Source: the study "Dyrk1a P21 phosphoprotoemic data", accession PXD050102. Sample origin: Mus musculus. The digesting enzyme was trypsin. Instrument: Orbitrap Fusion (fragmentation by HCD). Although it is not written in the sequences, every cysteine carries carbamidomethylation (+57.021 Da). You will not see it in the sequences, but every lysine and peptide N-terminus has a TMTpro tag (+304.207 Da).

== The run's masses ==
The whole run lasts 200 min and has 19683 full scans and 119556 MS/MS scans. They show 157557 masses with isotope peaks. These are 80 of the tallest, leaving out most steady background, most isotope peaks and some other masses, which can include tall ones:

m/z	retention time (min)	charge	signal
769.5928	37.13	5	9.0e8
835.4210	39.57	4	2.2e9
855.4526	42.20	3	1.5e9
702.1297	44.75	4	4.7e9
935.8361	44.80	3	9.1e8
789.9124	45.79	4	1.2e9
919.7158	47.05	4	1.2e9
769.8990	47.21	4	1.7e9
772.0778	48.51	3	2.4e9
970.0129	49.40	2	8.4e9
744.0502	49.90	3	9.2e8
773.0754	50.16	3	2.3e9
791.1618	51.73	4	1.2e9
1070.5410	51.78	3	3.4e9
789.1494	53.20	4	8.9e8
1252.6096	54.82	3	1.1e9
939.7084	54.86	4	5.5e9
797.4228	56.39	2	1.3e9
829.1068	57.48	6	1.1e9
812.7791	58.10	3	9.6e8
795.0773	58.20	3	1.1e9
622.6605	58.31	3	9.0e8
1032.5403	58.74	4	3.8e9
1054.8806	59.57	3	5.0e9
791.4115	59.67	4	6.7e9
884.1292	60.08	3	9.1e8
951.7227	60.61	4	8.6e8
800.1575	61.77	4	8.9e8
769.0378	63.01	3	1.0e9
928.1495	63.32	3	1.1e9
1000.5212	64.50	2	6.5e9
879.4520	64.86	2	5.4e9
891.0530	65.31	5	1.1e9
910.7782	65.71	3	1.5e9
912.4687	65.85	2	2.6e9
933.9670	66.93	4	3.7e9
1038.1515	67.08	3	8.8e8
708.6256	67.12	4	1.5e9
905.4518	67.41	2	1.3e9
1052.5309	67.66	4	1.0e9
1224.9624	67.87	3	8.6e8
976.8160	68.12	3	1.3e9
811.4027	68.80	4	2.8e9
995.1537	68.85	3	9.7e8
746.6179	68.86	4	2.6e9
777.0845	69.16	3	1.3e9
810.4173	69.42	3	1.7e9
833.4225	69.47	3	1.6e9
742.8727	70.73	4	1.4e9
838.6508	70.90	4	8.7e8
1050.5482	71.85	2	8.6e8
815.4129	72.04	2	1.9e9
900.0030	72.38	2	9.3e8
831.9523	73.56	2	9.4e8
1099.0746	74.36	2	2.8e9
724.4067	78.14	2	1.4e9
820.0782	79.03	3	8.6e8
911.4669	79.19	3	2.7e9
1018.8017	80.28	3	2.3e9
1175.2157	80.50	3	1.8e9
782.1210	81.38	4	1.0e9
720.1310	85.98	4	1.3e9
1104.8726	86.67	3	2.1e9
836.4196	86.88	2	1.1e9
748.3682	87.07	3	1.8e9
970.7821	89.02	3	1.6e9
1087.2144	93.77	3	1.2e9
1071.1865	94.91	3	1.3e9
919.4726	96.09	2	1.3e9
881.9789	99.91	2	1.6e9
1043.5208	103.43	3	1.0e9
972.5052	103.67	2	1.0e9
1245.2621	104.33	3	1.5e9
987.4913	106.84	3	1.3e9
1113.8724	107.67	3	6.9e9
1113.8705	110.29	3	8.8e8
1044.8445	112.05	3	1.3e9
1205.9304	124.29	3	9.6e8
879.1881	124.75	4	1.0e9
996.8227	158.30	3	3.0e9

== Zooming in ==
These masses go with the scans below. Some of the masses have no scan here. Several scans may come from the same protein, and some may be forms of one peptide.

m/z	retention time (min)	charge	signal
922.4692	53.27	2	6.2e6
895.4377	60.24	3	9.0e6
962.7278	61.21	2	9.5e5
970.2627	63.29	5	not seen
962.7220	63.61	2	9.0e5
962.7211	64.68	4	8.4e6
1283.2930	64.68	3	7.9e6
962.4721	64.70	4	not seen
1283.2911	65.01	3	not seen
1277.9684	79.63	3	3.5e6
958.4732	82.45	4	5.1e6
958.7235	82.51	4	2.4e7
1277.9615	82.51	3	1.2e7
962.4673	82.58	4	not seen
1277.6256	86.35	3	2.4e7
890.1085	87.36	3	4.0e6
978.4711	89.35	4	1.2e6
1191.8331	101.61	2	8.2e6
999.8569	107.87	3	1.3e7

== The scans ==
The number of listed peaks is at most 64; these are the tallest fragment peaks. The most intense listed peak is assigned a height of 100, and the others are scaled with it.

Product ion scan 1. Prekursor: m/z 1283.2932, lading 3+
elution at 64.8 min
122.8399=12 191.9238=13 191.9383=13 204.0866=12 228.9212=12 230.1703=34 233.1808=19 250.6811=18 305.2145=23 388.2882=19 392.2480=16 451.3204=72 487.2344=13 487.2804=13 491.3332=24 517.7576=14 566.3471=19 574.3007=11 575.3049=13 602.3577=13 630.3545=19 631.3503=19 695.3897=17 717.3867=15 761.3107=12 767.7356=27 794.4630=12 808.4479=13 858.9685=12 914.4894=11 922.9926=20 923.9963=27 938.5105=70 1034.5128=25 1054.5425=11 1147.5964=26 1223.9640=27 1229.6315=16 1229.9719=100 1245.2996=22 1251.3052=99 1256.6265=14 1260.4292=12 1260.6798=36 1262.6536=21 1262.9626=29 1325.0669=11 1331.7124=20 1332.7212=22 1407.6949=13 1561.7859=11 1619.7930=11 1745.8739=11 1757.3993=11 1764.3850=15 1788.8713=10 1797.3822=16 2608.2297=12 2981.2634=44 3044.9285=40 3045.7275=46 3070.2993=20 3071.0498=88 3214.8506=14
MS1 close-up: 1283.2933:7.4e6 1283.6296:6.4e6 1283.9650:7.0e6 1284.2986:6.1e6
Peak identities:
m/z 305.2145: cleaved tag
m/z 392.2480: b1
m/z 451.3204: y1
m/z 517.7576: b7(2+)
m/z 566.3471: y2
m/z 574.3007: b8(2+)
m/z 602.3577: a3
m/z 630.3545: b3
m/z 695.3897: y3
m/z 717.3867: b4
m/z 794.4630: y4
m/z 914.4894: y11-17(2+)
m/z 922.9926: y11(2+)
m/z 938.5105: y6
m/z 1034.5128: b7
m/z 1147.5964: b8
m/z 1260.6798: b9
m/z 1331.7124: b10
m/z 1332.7212: b10 M+1
m/z 1407.6949: y20(2+)
Matches:
1. STHSSTELLASM[Oxidation]GS[Phospho]VDETKEN[Deamidated]GSVEDK (prob. 90%)

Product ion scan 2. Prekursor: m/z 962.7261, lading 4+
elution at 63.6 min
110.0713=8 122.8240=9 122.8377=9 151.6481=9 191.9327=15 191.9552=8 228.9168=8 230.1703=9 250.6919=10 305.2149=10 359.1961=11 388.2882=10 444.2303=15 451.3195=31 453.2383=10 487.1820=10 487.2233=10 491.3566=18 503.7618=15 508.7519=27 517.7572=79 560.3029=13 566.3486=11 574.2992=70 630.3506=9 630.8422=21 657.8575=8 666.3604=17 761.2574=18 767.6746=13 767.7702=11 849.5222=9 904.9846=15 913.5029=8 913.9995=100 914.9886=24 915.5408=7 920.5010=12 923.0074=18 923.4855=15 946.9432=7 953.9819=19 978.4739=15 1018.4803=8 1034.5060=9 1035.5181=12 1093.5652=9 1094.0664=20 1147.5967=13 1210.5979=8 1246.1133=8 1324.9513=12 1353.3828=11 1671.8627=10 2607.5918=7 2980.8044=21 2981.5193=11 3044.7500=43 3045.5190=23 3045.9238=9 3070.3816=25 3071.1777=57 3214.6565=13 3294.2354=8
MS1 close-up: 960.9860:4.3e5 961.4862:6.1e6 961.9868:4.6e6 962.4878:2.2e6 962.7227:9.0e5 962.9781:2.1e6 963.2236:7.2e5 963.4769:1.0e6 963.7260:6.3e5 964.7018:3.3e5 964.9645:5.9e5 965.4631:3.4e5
Same neutral mass as scan 1, in a different charge state. A modification may sit on another residue here, which would move the fragments between the two sites. Shared peaks include scan 1's b3, b7, b7(2+), b8, b8(2+), y1 and y2.
Peak identities:
m/z 110.0713: immonium H
m/z 305.2149: cleaved tag
m/z 359.1961: b4(2+)
m/z 444.2303: b6-18(2+)
m/z 451.3195: y1
m/z 453.2383: b6(2+)
m/z 508.7519: b7-18(2+)
m/z 517.7572: b7(2+)
m/z 566.3486: y2
m/z 574.2992: b8(2+)
m/z 630.3506: b3
m/z 630.8422: b9(2+)
m/z 666.3604: b10(2+)
m/z 920.5010: y6-98
m/z 1018.4803: y6
m/z 1034.5060: b7
m/z 1035.5181: y7-98
m/z 1147.5967: b8
Matches:
1. STHSSTELLASM[Oxidation]GSVDETKEN[Deamidated]GS[Phospho]VEDK (prob. 75%)
2. STHSSTELLASM[Oxidation]GSVDETKENGS[Phospho]VEDK selected as M+1 (prob. 10%)
The extra dalton could be deamidation or an isotope peak.

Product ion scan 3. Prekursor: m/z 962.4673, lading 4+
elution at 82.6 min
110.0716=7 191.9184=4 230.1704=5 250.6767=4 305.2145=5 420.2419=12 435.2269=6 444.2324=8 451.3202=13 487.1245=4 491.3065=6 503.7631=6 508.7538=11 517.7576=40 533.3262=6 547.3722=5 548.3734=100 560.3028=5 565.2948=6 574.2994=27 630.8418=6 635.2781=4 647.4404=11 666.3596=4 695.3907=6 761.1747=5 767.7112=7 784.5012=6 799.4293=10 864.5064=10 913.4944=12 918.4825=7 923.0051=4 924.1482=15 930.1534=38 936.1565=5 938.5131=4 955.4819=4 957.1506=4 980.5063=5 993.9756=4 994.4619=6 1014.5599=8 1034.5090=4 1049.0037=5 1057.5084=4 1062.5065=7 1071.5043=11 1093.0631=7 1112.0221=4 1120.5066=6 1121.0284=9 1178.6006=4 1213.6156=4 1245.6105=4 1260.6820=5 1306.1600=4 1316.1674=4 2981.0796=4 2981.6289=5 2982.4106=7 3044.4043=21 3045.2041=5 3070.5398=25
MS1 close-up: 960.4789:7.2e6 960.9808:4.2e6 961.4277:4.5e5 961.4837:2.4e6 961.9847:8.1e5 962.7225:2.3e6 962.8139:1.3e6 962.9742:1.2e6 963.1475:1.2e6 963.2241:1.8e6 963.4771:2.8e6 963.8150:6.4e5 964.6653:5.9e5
Relative to scan 1, the neutral mass is about 1.02 Da lighter. Recurring here: that scan's b7, b7(2+), b8(2+), b9, y1, y3 and y6.
Peak identities:
m/z 110.0716: immonium H
m/z 305.2145: cleaved tag
m/z 444.2324: b6-18(2+)
m/z 451.3202: y1
m/z 508.7538: b7-18(2+)
m/z 517.7576: b7(2+)
m/z 565.2948: b8-18(2+)
m/z 574.2994: b8(2+)
m/z 630.8418: b9(2+)
m/z 666.3596: b10(2+)
m/z 695.3907: y3
m/z 913.4944: y11-98(2+)
m/z 938.5131: y6
m/z 1034.5090: b7
m/z 1260.6820: b9
Matches:
1. STHSSTELLASM[Oxidation]GSVDET[Phospho]KENGSVEDK (prob. 60%)
2. STHSSTELLASM[Oxidation]GS[Phospho]VDETKENGSVEDK (prob. 10%)
3. STHSSTELLAS[Phospho]M[Oxidation]GSVDETKENGSVEDK (prob. 10%)
4. STHSSTELLASM[Oxidation]GSVDETKENGS[Phospho]VEDK (prob. 5%)
The site of the modification is ambiguous.

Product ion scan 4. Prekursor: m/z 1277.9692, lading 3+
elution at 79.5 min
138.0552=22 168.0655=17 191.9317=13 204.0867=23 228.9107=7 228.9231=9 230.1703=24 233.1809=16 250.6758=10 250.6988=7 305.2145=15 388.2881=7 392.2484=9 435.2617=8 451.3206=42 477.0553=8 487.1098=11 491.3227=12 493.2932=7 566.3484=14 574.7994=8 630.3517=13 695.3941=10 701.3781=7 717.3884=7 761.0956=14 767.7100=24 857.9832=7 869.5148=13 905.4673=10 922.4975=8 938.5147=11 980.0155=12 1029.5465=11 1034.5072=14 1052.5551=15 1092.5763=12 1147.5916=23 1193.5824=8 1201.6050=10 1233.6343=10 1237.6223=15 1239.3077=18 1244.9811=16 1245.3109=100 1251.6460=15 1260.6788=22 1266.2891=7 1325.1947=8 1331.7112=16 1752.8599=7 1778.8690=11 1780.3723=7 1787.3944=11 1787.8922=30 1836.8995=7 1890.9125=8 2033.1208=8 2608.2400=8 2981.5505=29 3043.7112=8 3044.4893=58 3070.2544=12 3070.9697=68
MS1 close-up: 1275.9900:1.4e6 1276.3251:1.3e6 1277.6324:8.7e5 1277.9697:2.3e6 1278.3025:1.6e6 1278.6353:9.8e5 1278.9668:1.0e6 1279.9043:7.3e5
Peak identities:
m/z 305.2145: cleaved tag
m/z 392.2484: b1
m/z 451.3206: y1
m/z 493.2932: b2
m/z 566.3484: y2
m/z 630.3517: b3
m/z 695.3941: y3
m/z 717.3884: b4
m/z 857.9832: y10(2+)
m/z 905.4673: b6
m/z 922.4975: y11(2+)
m/z 938.5147: y6
m/z 980.0155: y12(2+)
m/z 1029.5465: y13(2+)
m/z 1034.5072: b7
m/z 1052.5551: y7
m/z 1092.5763: y15-98(2+)
m/z 1147.5916: b8
m/z 1201.6050: y17-98(2+)
m/z 1244.9811: prec-98(3+)
m/z 1245.3109: prec-98(3+) M+1
m/z 1260.6788: b9
m/z 1331.7112: b10
Matches:
1. STHSSTELLASMGS[Phospho]VDETKENGSVEDK selected as M+1 (prob. 75%)
2. STHSSTELLAS[Phospho]MGSVDETKENGSVEDK selected as M+1 (prob. 20%)
The site of the modification is ambiguous.

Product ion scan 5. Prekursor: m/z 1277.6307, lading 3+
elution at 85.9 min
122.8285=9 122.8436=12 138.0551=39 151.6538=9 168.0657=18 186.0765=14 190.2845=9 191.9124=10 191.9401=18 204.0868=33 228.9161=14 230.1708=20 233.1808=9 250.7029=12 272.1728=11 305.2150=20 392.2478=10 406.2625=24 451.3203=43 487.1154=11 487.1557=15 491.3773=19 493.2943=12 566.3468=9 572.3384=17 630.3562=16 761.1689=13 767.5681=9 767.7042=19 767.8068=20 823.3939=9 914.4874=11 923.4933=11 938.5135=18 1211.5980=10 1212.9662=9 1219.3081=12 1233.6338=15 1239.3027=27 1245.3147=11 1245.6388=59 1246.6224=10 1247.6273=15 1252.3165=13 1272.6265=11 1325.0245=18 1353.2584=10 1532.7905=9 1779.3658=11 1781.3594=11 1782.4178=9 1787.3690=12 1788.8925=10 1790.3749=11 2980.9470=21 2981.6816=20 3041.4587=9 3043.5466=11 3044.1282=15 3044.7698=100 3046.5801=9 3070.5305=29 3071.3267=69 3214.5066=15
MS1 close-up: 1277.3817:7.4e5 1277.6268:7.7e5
Peak identities:
m/z 305.2150: cleaved tag
m/z 392.2478: b1
m/z 451.3203: y1
m/z 493.2943: b2
m/z 566.3468: y2
m/z 630.3562: b3
m/z 938.5135: y6
Matches:
1. STHS[Phospho]STELLASMGSVDETKENGSVEDK (prob. 30%)
2. STHSS[Phospho]TELLASMGSVDETKENGSVEDK (prob. 15%)
3. STHSST[Phospho]ELLASMGSVDETKENGSVEDK (prob. 5%)
The site of the modification is ambiguous.

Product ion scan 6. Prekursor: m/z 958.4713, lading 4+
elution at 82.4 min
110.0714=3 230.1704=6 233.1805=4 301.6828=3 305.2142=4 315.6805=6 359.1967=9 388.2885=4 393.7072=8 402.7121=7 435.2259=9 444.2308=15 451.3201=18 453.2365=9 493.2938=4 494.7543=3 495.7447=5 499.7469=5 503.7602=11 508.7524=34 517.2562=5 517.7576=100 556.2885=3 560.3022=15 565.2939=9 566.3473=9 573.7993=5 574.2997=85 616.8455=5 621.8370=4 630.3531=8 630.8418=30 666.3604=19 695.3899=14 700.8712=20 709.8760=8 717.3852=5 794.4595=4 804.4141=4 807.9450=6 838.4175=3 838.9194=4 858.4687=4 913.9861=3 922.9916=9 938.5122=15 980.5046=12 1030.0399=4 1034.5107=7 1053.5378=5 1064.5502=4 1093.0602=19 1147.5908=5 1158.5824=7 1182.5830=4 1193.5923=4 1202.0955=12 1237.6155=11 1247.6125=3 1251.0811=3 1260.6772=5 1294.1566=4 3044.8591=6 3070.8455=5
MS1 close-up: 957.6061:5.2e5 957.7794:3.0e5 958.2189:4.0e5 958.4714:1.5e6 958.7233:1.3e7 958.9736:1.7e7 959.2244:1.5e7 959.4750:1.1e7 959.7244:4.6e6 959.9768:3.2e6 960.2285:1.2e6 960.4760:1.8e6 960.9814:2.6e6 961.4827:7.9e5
Against scan 1, the neutral mass is about 17.00 Da lighter. The peaks in common include scan 1's b8, b8(2+), b9, y1, y2, y3, y4 and y6.
Peak identities:
m/z 110.0714: immonium H
m/z 305.2142: cleaved tag
m/z 315.6805: b3(2+)
m/z 359.1967: b4(2+)
m/z 393.7072: b5-18(2+)
m/z 402.7121: b5(2+)
m/z 444.2308: b6-18(2+)
m/z 451.3201: y1
m/z 453.2365: b6(2+)
m/z 493.2938: b2
m/z 508.7524: b7-18(2+)
m/z 517.7576: b7(2+)
m/z 565.2939: b8-18(2+)
m/z 566.3473: y2
m/z 574.2997: b8(2+)
m/z 621.8370: b9-18(2+)
m/z 630.3531: b3
m/z 630.8418: b9(2+)
m/z 666.3604: b10(2+)
m/z 695.3899: y3
m/z 700.8712: b11-98(2+)
m/z 717.3852: b4
m/z 794.4595: y4
m/z 804.4141: b5
m/z 838.4175: b14-98(2+)
m/z 838.9194: b14-98(2+) M+1
m/z 913.9861: y11-17(2+)
m/z 938.5122: y6
m/z 1034.5107: b7
m/z 1064.5502: y14-17(2+)
m/z 1093.0602: y15-17(2+)
m/z 1147.5908: b8
m/z 1158.5824: y16-17(2+)
m/z 1260.6772: b9
Matches:
1. STHSSTELLAS[Phospho]MGSVDETKENGSVEDK (prob. 55%)
2. STHSSTELLASMGS[Phospho]VDETKENGSVEDK (prob. 40%)
The site of the modification is ambiguous.

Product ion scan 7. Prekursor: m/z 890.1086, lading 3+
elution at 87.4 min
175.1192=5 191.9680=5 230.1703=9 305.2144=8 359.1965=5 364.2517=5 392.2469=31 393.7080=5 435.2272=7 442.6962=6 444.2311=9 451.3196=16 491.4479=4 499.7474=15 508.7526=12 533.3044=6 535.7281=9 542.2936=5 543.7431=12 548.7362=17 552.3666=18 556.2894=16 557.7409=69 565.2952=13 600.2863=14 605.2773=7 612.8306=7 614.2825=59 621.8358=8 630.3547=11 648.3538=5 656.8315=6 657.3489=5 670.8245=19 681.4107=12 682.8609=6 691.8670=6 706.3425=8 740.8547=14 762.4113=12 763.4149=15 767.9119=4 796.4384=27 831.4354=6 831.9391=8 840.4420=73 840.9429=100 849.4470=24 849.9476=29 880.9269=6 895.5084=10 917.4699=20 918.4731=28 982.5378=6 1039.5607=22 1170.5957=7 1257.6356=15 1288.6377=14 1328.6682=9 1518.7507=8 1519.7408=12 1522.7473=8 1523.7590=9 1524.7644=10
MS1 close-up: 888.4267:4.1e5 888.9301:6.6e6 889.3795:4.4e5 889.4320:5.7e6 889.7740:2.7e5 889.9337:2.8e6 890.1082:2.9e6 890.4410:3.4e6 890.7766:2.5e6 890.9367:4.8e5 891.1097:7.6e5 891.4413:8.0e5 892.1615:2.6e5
Compared with scan 1, this peptide measures about 1179.55 Da lighter. The peaks in common include scan 1's b1, b3 and y1.
Peak identities:
m/z 305.2144: cleaved tag
m/z 359.1965: b4(2+)
m/z 364.2517: a1
m/z 392.2469: b1
m/z 393.7080: b5-98(2+)
m/z 442.6962: b5(2+)
m/z 444.2311: b6-98(2+)
m/z 451.3196: y1
m/z 508.7526: b7-98(2+)
m/z 548.7362: b7-18(2+)
m/z 552.3666: y2
m/z 557.7409: b7(2+)
m/z 565.2952: b8-98(2+)
m/z 605.2773: b8-18(2+)
m/z 614.2825: b8(2+)
m/z 621.8358: b9-98(2+)
m/z 630.3547: b3
m/z 657.3489: b10-98(2+)
m/z 670.8245: b9(2+)
m/z 681.4107: y3
m/z 706.3425: b10(2+)
m/z 740.8547: b11-18(2+)
m/z 796.4384: y4
m/z 895.5084: y5
m/z 982.5378: y6
m/z 1039.5607: y7
m/z 1170.5957: y8
m/z 1257.6356: y9
m/z 1328.6682: y10
Matches:
1. STHSS[Phospho]TELLASMGSVDETK (prob. 75%)
2. STHS[Phospho]STELLASMGSVDETK (prob. 20%)
The site of the modification is ambiguous.

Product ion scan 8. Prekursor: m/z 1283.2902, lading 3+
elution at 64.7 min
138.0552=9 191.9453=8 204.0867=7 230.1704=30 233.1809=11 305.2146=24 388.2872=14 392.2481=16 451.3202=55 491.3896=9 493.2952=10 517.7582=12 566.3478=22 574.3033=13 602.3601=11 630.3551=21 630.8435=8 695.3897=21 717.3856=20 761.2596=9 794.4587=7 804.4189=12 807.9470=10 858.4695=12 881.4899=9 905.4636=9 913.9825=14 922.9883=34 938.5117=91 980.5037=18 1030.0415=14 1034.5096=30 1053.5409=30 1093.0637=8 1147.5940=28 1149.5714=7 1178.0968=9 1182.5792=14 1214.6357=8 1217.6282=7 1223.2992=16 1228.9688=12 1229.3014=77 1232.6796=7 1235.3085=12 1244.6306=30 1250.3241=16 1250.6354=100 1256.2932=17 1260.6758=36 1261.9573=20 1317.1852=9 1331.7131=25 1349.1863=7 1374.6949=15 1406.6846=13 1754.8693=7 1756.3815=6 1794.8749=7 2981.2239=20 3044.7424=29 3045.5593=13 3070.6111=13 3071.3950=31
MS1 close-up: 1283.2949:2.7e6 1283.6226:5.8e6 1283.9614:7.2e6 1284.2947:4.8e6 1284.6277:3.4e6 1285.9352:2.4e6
The same precursor as scan 1 and at about the same time. The peaks in common include that scan's b9, b10, y1, y2, y3, y4, y6 and y11(2+).
Peak identities:
m/z 305.2146: cleaved tag
m/z 392.2481: b1
m/z 451.3202: y1
m/z 493.2952: b2
m/z 517.7582: b7(2+)
m/z 566.3478: y2
m/z 574.3033: b8(2+)
m/z 602.3601: a3
m/z 630.3551: b3
m/z 630.8435: b9(2+)
m/z 695.3897: y3
m/z 717.3856: b4
m/z 794.4587: y4
m/z 804.4189: b5
m/z 807.9470: y9(2+)
m/z 858.4695: y10(2+)
m/z 881.4899: y5
m/z 905.4636: b6
m/z 913.9825: y11-18(2+)
m/z 922.9883: y11(2+)
m/z 938.5117: y6
m/z 980.5037: y12(2+)
m/z 1030.0415: y13(2+)
m/z 1034.5096: b7
m/z 1053.5409: y7
m/z 1093.0637: y15-98(2+)
m/z 1147.5940: b8
m/z 1182.5792: y8
m/z 1232.6796: a9
m/z 1250.6354: prec-98(3+)
m/z 1260.6758: b9
m/z 1261.9573: prec-64(3+)
m/z 1331.7131: b10
m/z 1349.1863: b20-98(2+)
m/z 1406.6846: b21-98(2+)
Matches:
1. STHSSTELLASM[Oxidation]GS[Phospho]VDETKEN[Deamidated]GSVEDK (prob. 90%)

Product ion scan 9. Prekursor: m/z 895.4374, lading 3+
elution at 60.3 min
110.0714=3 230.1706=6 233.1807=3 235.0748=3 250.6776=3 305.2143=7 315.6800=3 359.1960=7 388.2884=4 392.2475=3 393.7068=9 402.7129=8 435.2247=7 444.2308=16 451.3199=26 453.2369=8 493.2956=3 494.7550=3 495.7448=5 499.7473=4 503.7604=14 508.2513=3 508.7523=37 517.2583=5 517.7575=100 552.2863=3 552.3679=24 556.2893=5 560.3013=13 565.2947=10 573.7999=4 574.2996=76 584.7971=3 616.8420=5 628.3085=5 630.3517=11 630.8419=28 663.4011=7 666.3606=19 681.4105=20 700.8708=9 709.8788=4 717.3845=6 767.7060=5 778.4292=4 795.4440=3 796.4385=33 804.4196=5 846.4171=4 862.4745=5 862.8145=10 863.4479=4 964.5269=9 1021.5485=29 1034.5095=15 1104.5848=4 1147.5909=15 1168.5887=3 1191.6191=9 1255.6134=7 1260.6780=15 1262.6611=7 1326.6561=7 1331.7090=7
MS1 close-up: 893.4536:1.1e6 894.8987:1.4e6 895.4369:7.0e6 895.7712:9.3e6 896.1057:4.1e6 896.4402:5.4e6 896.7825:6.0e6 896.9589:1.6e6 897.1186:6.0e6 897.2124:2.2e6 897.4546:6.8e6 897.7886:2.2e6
Against scan 8, the neutral mass is about 1163.56 Da lighter. The peaks in common include that scan's b7, b7(2+), b8, b8(2+), b9, b9(2+), b10 and y1.
Peak identities:
m/z 110.0714: immonium H
m/z 235.0748: internal-SM[Oxidation]
m/z 305.2143: cleaved tag
m/z 315.6800: b3(2+)
m/z 359.1960: b4(2+)
m/z 392.2475: b1
m/z 393.7068: b5-18(2+)
m/z 402.7129: b5(2+)
m/z 444.2308: b6-18(2+)
m/z 451.3199: y1
m/z 453.2369: b6(2+)
m/z 493.2956: b2
m/z 508.7523: b7-18(2+)
m/z 517.7575: b7(2+)
m/z 552.3679: y2
m/z 565.2947: b8-18(2+)
m/z 574.2996: b8(2+)
m/z 584.7971: y8-98(2+)
m/z 628.3085: y9-98(2+)
m/z 630.3517: b3
m/z 630.8419: b9(2+)
m/z 663.4011: y3-18
m/z 666.3606: b10(2+)
m/z 681.4105: y3
m/z 700.8708: b11-18(2+)
m/z 709.8788: b11(2+)
m/z 717.3845: b4
m/z 778.4292: y4-18
m/z 796.4385: y4
m/z 804.4196: b5
m/z 846.4171: b14-98(2+)
m/z 964.5269: y6-98
m/z 1021.5485: y7-98
m/z 1034.5095: b7
m/z 1147.5909: b8
m/z 1168.5887: y8-98
m/z 1255.6134: y9-98
m/z 1260.6780: b9
m/z 1326.6561: y10-98
m/z 1331.7090: b10
Matches:
1. STHSSTELLASM[Oxidation]GS[Phospho]VDETK (prob. 99%)

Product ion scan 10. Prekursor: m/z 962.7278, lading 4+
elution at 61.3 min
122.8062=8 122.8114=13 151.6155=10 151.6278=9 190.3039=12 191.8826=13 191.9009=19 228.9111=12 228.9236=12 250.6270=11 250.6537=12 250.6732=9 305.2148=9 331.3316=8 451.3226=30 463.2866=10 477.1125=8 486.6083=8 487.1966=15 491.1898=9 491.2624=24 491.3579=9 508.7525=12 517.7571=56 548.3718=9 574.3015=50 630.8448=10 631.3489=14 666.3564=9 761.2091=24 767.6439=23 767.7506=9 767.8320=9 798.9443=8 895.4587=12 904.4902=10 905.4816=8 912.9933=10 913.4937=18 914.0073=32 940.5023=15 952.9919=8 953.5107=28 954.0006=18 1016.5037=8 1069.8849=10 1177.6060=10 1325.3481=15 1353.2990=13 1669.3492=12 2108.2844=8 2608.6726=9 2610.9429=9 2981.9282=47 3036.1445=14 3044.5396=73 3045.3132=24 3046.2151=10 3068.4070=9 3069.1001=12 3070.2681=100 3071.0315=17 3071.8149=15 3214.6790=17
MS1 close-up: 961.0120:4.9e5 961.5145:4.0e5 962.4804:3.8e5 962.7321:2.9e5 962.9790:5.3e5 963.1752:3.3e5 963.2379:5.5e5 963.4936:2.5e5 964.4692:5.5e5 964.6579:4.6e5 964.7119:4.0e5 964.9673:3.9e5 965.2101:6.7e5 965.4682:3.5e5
Peak identities:
m/z 305.2148: cleaved tag
m/z 451.3226: y1
m/z 508.7525: b7-18(2+)
m/z 517.7571: b7(2+)
m/z 574.3015: b8(2+)
m/z 630.8448: b9(2+)
m/z 631.3489: b9(2+) M+1
m/z 666.3564: b10(2+)
m/z 905.4816: b6
m/z 913.4937: y11-98(2+)
m/z 1016.5037: b7-18
Matches:
1. STHSSTELLASM[Oxidation]GSVDETKENGS[Phospho]VEDK selected as M+1 (prob. 35%)
2. STHSSTELLASM[Oxidation]GSVDET[Phospho]KENGSVEDK selected as M+1 (prob. 15%)
The site of the modification is ambiguous.

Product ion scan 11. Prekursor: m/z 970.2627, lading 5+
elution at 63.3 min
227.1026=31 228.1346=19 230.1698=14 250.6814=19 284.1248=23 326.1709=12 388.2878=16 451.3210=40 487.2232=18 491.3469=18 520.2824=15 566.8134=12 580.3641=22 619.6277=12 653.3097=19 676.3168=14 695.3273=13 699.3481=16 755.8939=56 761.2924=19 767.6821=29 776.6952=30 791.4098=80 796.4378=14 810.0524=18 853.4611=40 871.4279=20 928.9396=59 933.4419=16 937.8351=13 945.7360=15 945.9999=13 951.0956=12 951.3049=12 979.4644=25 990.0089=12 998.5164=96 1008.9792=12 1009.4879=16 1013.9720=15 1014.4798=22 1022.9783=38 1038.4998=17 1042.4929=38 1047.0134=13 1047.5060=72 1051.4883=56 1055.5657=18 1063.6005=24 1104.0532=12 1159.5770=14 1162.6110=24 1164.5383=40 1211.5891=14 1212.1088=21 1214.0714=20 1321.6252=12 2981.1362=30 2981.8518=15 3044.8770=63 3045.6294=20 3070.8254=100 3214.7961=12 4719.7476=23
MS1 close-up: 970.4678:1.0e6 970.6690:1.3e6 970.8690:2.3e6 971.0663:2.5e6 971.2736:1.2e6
Peak identities:
m/z 227.1026: internal-PE
m/z 284.1248: internal-GPE
m/z 326.1709: internal-PEV
m/z 451.3210: y1
m/z 520.2824: b6(2+)
m/z 580.3641: y2
m/z 619.6277: b13(3+)
m/z 653.3097: b14(3+)
m/z 699.3481: b9(2+)
m/z 755.8939: b10(2+)
m/z 776.6952: b18(3+)
m/z 791.4098: b11(2+)
m/z 871.4279: b12(2+)
m/z 928.9396: b13(2+)
m/z 979.4644: b14(2+)
m/z 1013.9720: b15-18(2+)
m/z 1014.4798: b15-18(2+) M+1
m/z 1022.9783: b15(2+)
m/z 1038.4998: y15-17(2+)
m/z 1042.4929: b16-18(2+)
m/z 1047.0134: y15(2+)
m/z 1051.4883: b16(2+)
m/z 1164.5383: b18(2+)
m/z 1211.5891: y8-18
m/z 1214.0714: b19(2+)
m/z 1321.6252: b21(2+)
Matches:
1. QRPHESPCTLACDTSGPEVSQIPCRPQPQSPLGS[Phospho]QEK (prob. 60%)
2. QRPHESPCTLACDTSGPEVSQIPCRPQPQS[Phospho]PLGSQEK (prob. 30%)
The site of the modification is ambiguous.

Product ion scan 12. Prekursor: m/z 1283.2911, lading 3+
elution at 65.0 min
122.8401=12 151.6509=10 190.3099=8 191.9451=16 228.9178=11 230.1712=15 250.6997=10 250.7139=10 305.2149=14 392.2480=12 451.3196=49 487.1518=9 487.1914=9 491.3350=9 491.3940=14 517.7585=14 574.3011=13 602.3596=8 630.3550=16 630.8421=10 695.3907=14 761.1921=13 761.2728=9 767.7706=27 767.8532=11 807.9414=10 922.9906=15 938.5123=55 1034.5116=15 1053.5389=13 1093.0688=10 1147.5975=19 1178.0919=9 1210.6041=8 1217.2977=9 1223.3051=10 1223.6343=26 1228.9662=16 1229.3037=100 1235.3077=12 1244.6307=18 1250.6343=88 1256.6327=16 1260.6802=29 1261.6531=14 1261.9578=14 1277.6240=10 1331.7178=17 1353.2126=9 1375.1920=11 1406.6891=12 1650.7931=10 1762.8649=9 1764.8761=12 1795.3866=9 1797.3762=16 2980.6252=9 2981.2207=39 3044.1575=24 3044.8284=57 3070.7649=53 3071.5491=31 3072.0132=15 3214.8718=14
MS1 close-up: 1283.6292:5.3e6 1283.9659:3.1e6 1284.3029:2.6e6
The same precursor as scan 8 and at about the same time. A modification may sit on another residue here, which would move the fragments between the two sites. The peaks in common include scan 8's b9(2+), b10, y1, y3, y6, y7, y9(2+) and y11(2+).
Peak identities:
m/z 305.2149: cleaved tag
m/z 392.2480: b1
m/z 451.3196: y1
m/z 517.7585: b7(2+)
m/z 574.3011: b8(2+)
m/z 602.3596: a3
m/z 630.3550: b3
m/z 630.8421: b9(2+)
m/z 695.3907: y3
m/z 807.9414: y9(2+)
m/z 922.9906: y11(2+)
m/z 938.5123: y6
m/z 1034.5116: b7
m/z 1053.5389: y7
m/z 1093.0688: y15-18(2+)
m/z 1147.5975: b8
m/z 1250.6343: prec-98(3+)
m/z 1260.6802: b9
m/z 1261.9578: prec-64(3+)
m/z 1277.6240: prec-17(3+)
m/z 1331.7178: b10
m/z 1406.6891: b21-98(2+)
Matches:
1. STHSSTELLAS[Phospho]M[Oxidation]GSVDETKEN[Deamidated]GSVEDK (prob. 90%)

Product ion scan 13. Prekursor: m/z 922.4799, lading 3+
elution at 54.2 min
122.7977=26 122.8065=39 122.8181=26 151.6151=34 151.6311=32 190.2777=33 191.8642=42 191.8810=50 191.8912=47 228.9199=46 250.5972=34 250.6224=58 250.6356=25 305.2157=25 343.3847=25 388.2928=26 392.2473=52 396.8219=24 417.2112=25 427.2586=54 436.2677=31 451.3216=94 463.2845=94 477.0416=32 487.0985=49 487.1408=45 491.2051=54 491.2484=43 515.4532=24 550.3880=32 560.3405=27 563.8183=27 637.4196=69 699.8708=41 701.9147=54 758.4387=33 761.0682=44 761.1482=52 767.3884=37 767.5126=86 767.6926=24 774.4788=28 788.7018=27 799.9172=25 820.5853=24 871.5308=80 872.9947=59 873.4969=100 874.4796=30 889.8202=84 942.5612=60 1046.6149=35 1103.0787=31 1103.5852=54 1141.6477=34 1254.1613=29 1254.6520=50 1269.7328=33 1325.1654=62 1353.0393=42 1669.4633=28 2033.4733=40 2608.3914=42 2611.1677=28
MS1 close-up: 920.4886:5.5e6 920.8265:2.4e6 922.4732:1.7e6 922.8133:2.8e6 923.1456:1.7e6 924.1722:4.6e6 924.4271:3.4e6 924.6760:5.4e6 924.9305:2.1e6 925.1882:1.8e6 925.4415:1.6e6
Peak identities:
m/z 305.2157: cleaved tag
m/z 392.2473: b1
m/z 427.2586: y5-18(2+)
m/z 436.2677: y5(2+)
m/z 451.3216: y1
m/z 463.2845: b2
m/z 550.3880: y2
m/z 560.3405: b3
m/z 563.8183: y8-98(2+)
m/z 637.4196: y3
m/z 699.8708: y11-98(2+)
m/z 758.4387: b5
m/z 774.4788: y4
m/z 871.5308: b6
m/z 889.8202: prec-98(3+)
m/z 942.5612: b7
m/z 1103.0787: y19-98(2+)
m/z 1103.5852: y19-98(2+) M+1
m/z 1141.6477: b9
m/z 1269.7328: b10
Matches:
1. SAPPTLAQAQGSQGES[Phospho]PHSVK (prob. 95%)

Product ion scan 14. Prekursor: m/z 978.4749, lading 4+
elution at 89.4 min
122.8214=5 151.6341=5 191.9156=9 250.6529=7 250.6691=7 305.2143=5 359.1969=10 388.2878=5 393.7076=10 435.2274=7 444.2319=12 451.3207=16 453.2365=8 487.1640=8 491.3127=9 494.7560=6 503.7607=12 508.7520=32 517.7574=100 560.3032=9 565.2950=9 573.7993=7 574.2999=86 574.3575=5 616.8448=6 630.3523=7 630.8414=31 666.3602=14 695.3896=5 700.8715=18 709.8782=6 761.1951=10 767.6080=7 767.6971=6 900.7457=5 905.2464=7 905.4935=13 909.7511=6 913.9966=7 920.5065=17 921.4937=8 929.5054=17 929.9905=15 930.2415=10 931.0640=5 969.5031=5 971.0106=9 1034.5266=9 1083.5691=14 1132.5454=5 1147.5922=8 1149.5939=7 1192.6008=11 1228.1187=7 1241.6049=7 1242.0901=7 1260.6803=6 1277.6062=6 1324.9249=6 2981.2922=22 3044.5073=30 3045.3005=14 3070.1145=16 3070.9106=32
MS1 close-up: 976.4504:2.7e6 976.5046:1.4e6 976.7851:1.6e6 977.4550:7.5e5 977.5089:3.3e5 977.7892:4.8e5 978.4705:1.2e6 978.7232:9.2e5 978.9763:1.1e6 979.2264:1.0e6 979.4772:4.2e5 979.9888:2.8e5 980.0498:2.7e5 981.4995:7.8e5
Against scan 1, the neutral mass is about 63.01 Da heavier. The peaks in common include scan 1's b3, b7(2+), b8, b8(2+), b9, y1 and y3.
Peak identities:
m/z 305.2143: cleaved tag
m/z 359.1969: b4(2+)
m/z 393.7076: b5-18(2+)
m/z 444.2319: b6-18(2+)
m/z 451.3207: y1
m/z 453.2365: b6(2+)
m/z 508.7520: b7-18(2+)
m/z 517.7574: b7(2+)
m/z 565.2950: y9(3+)
m/z 574.2999: b8(2+)
m/z 630.3523: b3
m/z 630.8414: b9(2+)
m/z 666.3602: b10(2+)
m/z 695.3896: y3
m/z 700.8715: b11-18(2+)
m/z 709.8782: b11(2+)
m/z 920.5065: y6-98
m/z 971.0106: y12-98(2+)
m/z 1132.5454: y15-98(2+)
m/z 1147.5922: b8
m/z 1260.6803: b9
Matches:
1. STHSSTELLASMGS[Phospho]VDETKENGS[Phospho]VEDK (prob. 60%)
2. STHSSTELLAS[Phospho]MGSVDETKENGS[Phospho]VEDK (prob. 30%)
The site of the modification is ambiguous.

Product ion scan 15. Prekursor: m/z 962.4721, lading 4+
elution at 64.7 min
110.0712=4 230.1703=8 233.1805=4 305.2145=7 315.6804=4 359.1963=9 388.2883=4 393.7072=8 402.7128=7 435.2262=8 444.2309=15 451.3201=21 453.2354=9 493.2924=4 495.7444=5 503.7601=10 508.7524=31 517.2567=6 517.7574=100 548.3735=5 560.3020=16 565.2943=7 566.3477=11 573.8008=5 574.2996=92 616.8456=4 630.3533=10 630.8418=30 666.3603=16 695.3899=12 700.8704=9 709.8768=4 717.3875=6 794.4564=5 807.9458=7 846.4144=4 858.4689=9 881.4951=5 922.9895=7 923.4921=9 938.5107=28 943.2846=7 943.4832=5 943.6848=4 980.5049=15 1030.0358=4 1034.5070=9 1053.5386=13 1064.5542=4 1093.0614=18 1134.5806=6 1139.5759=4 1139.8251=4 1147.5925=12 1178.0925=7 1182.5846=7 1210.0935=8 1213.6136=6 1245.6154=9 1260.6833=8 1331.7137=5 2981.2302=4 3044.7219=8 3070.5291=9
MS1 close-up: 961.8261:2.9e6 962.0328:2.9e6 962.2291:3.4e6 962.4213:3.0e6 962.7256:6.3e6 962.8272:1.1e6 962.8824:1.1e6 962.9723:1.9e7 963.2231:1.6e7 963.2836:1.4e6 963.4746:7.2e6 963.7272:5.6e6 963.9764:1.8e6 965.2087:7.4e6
Relative to scan 8, the neutral mass is about 0.99 Da lighter. The peaks in common include that scan's b9(2+), b10, y1, y2, y3, y4, y5 and y6.
Peak identities:
m/z 110.0712: immonium H
m/z 305.2145: cleaved tag
m/z 315.6804: b3(2+)
m/z 359.1963: b4(2+)
m/z 393.7072: b5-18(2+)
m/z 402.7128: b5(2+)
m/z 444.2309: b6-18(2+)
m/z 451.3201: y1
m/z 453.2354: b6(2+)
m/z 493.2924: b2
m/z 508.7524: b7-18(2+)
m/z 517.7574: b7(2+)
m/z 565.2943: b8-18(2+)
m/z 566.3477: y2
m/z 574.2996: b8(2+)
m/z 630.3533: b3
m/z 630.8418: b9(2+)
m/z 666.3603: b10(2+)
m/z 695.3899: y3
m/z 700.8704: b11-18(2+)
m/z 709.8768: b11(2+)
m/z 717.3875: b4
m/z 794.4564: y4
m/z 846.4144: b14-98(2+)
m/z 881.4951: y5
m/z 938.5107: y6
m/z 1034.5070: b7
m/z 1147.5925: b8
m/z 1260.6833: b9
m/z 1331.7137: b10
Matches:
1. STHSSTELLASM[Oxidation]GS[Phospho]VDETKENGSVEDK (prob. 55%)
2. STHSSTELLAS[Phospho]M[Oxidation]GSVDETKENGSVEDK (prob. 40%)
The site of the modification is ambiguous.

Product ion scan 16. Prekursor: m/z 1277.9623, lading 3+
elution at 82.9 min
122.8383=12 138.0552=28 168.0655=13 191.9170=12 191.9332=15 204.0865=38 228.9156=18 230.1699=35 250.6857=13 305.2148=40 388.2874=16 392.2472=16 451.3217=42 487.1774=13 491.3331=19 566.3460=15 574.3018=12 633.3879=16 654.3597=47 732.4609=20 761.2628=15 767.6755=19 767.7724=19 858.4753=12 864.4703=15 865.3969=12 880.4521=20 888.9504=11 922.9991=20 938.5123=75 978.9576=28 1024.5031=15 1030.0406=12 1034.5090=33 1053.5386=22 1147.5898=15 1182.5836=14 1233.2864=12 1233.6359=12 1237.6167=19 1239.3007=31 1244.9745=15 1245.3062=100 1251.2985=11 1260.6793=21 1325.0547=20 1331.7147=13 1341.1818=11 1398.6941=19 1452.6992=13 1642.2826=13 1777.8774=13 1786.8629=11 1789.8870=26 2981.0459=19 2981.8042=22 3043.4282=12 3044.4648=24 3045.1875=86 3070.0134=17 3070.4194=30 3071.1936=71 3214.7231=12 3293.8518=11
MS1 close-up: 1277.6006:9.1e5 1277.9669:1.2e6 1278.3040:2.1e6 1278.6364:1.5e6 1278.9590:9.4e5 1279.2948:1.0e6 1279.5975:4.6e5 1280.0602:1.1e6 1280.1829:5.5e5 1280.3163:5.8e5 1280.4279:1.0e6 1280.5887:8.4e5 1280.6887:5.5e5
Against scan 8, the neutral mass is about 15.98 Da lighter. The peaks in common include that scan's y1, y2, y6, y7, y8, y10(2+), y11(2+) and y13(2+).
Peak identities:
m/z 305.2148: cleaved tag
m/z 392.2472: b1
m/z 451.3217: y1
m/z 566.3460: y2
m/z 574.3018: b8(2+)
m/z 858.4753: y10(2+)
m/z 864.4703: y5-17
m/z 922.9991: y11(2+)
m/z 938.5123: y6
m/z 1030.0406: y13(2+)
m/z 1034.5090: b7
m/z 1053.5386: y7
m/z 1147.5898: b8
m/z 1182.5836: y8
m/z 1237.6167: y18-98(2+)
m/z 1245.3062: prec-98(3+)
m/z 1260.6793: b9
m/z 1331.7147: b10
m/z 1341.1818: b20-98(2+)
m/z 1398.6941: b21-98(2+)
m/z 1642.2826: b26-98(2+)
Matches:
1. STHSSTELLAS[Phospho]MGSVDETKEN[Deamidated]GSVEDK (prob. 90%)

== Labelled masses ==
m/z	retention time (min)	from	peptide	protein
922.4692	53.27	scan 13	SAPPTLAQAQGSQGES[Phospho]PHSVK	Btbd8
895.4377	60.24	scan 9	STHSSTELLASM[Oxidation]GS[Phospho]VDETK	Btbd8
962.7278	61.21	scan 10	STHSSTELLASM[Oxidation]GSVDETKENGS[Phospho]VEDK selected as M+1 (only a guess)	Btbd8, if the peptide is right
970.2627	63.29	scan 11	QRPHESPCTLACDTSGPEVSQIPCRPQPQSPLGS[Phospho]QEK (site uncertain)	Btbd8
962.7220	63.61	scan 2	STHSSTELLASM[Oxidation]GSVDETKEN[Deamidated]GS[Phospho]VEDK (uncertain)	Btbd8
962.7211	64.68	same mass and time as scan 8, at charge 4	STHSSTELLASM[Oxidation]GS[Phospho]VDETKEN[Deamidated]GSVEDK	Btbd8
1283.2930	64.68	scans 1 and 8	STHSSTELLASM[Oxidation]GS[Phospho]VDETKEN[Deamidated]GSVEDK	Btbd8
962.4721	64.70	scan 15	STHSSTELLASM[Oxidation]GS[Phospho]VDETKENGSVEDK (site uncertain)	Btbd8
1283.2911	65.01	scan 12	STHSSTELLAS[Phospho]M[Oxidation]GSVDETKEN[Deamidated]GSVEDK	Btbd8
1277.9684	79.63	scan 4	STHSSTELLASMGS[Phospho]VDETKENGSVEDK selected as M+1 (site uncertain)	Btbd8
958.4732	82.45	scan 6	STHSSTELLAS[Phospho]MGSVDETKENGSVEDK (site uncertain)	Btbd8
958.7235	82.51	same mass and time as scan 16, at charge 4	STHSSTELLAS[Phospho]MGSVDETKEN[Deamidated]GSVEDK	Btbd8
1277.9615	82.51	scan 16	STHSSTELLAS[Phospho]MGSVDETKEN[Deamidated]GSVEDK	Btbd8
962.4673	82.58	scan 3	STHSSTELLASM[Oxidation]GSVDET[Phospho]KENGSVEDK (site uncertain)	Btbd8
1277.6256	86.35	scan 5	STHS[Phospho]STELLASMGSVDETKENGSVEDK (only a guess)	Btbd8, if the peptide is right
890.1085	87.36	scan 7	STHSS[Phospho]TELLASMGSVDETK (site uncertain)	Btbd8
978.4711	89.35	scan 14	STHSSTELLASMGS[Phospho]VDETKENGS[Phospho]VEDK (site uncertain)	Btbd8
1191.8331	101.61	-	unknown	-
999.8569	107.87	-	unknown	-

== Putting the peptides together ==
- Scans 1, 2, 3, 4, 6, 7, 8, 9, 11, 12, 13, 14, 15 and 16: 4 peptides of BTB/POZ domain-containing protein 8 (Btbd8, D3YUB6). These scans cover residues 719-745, 837-857 and 964-1000 of its 1751 residues. Scans 5 and 10 may belong here too.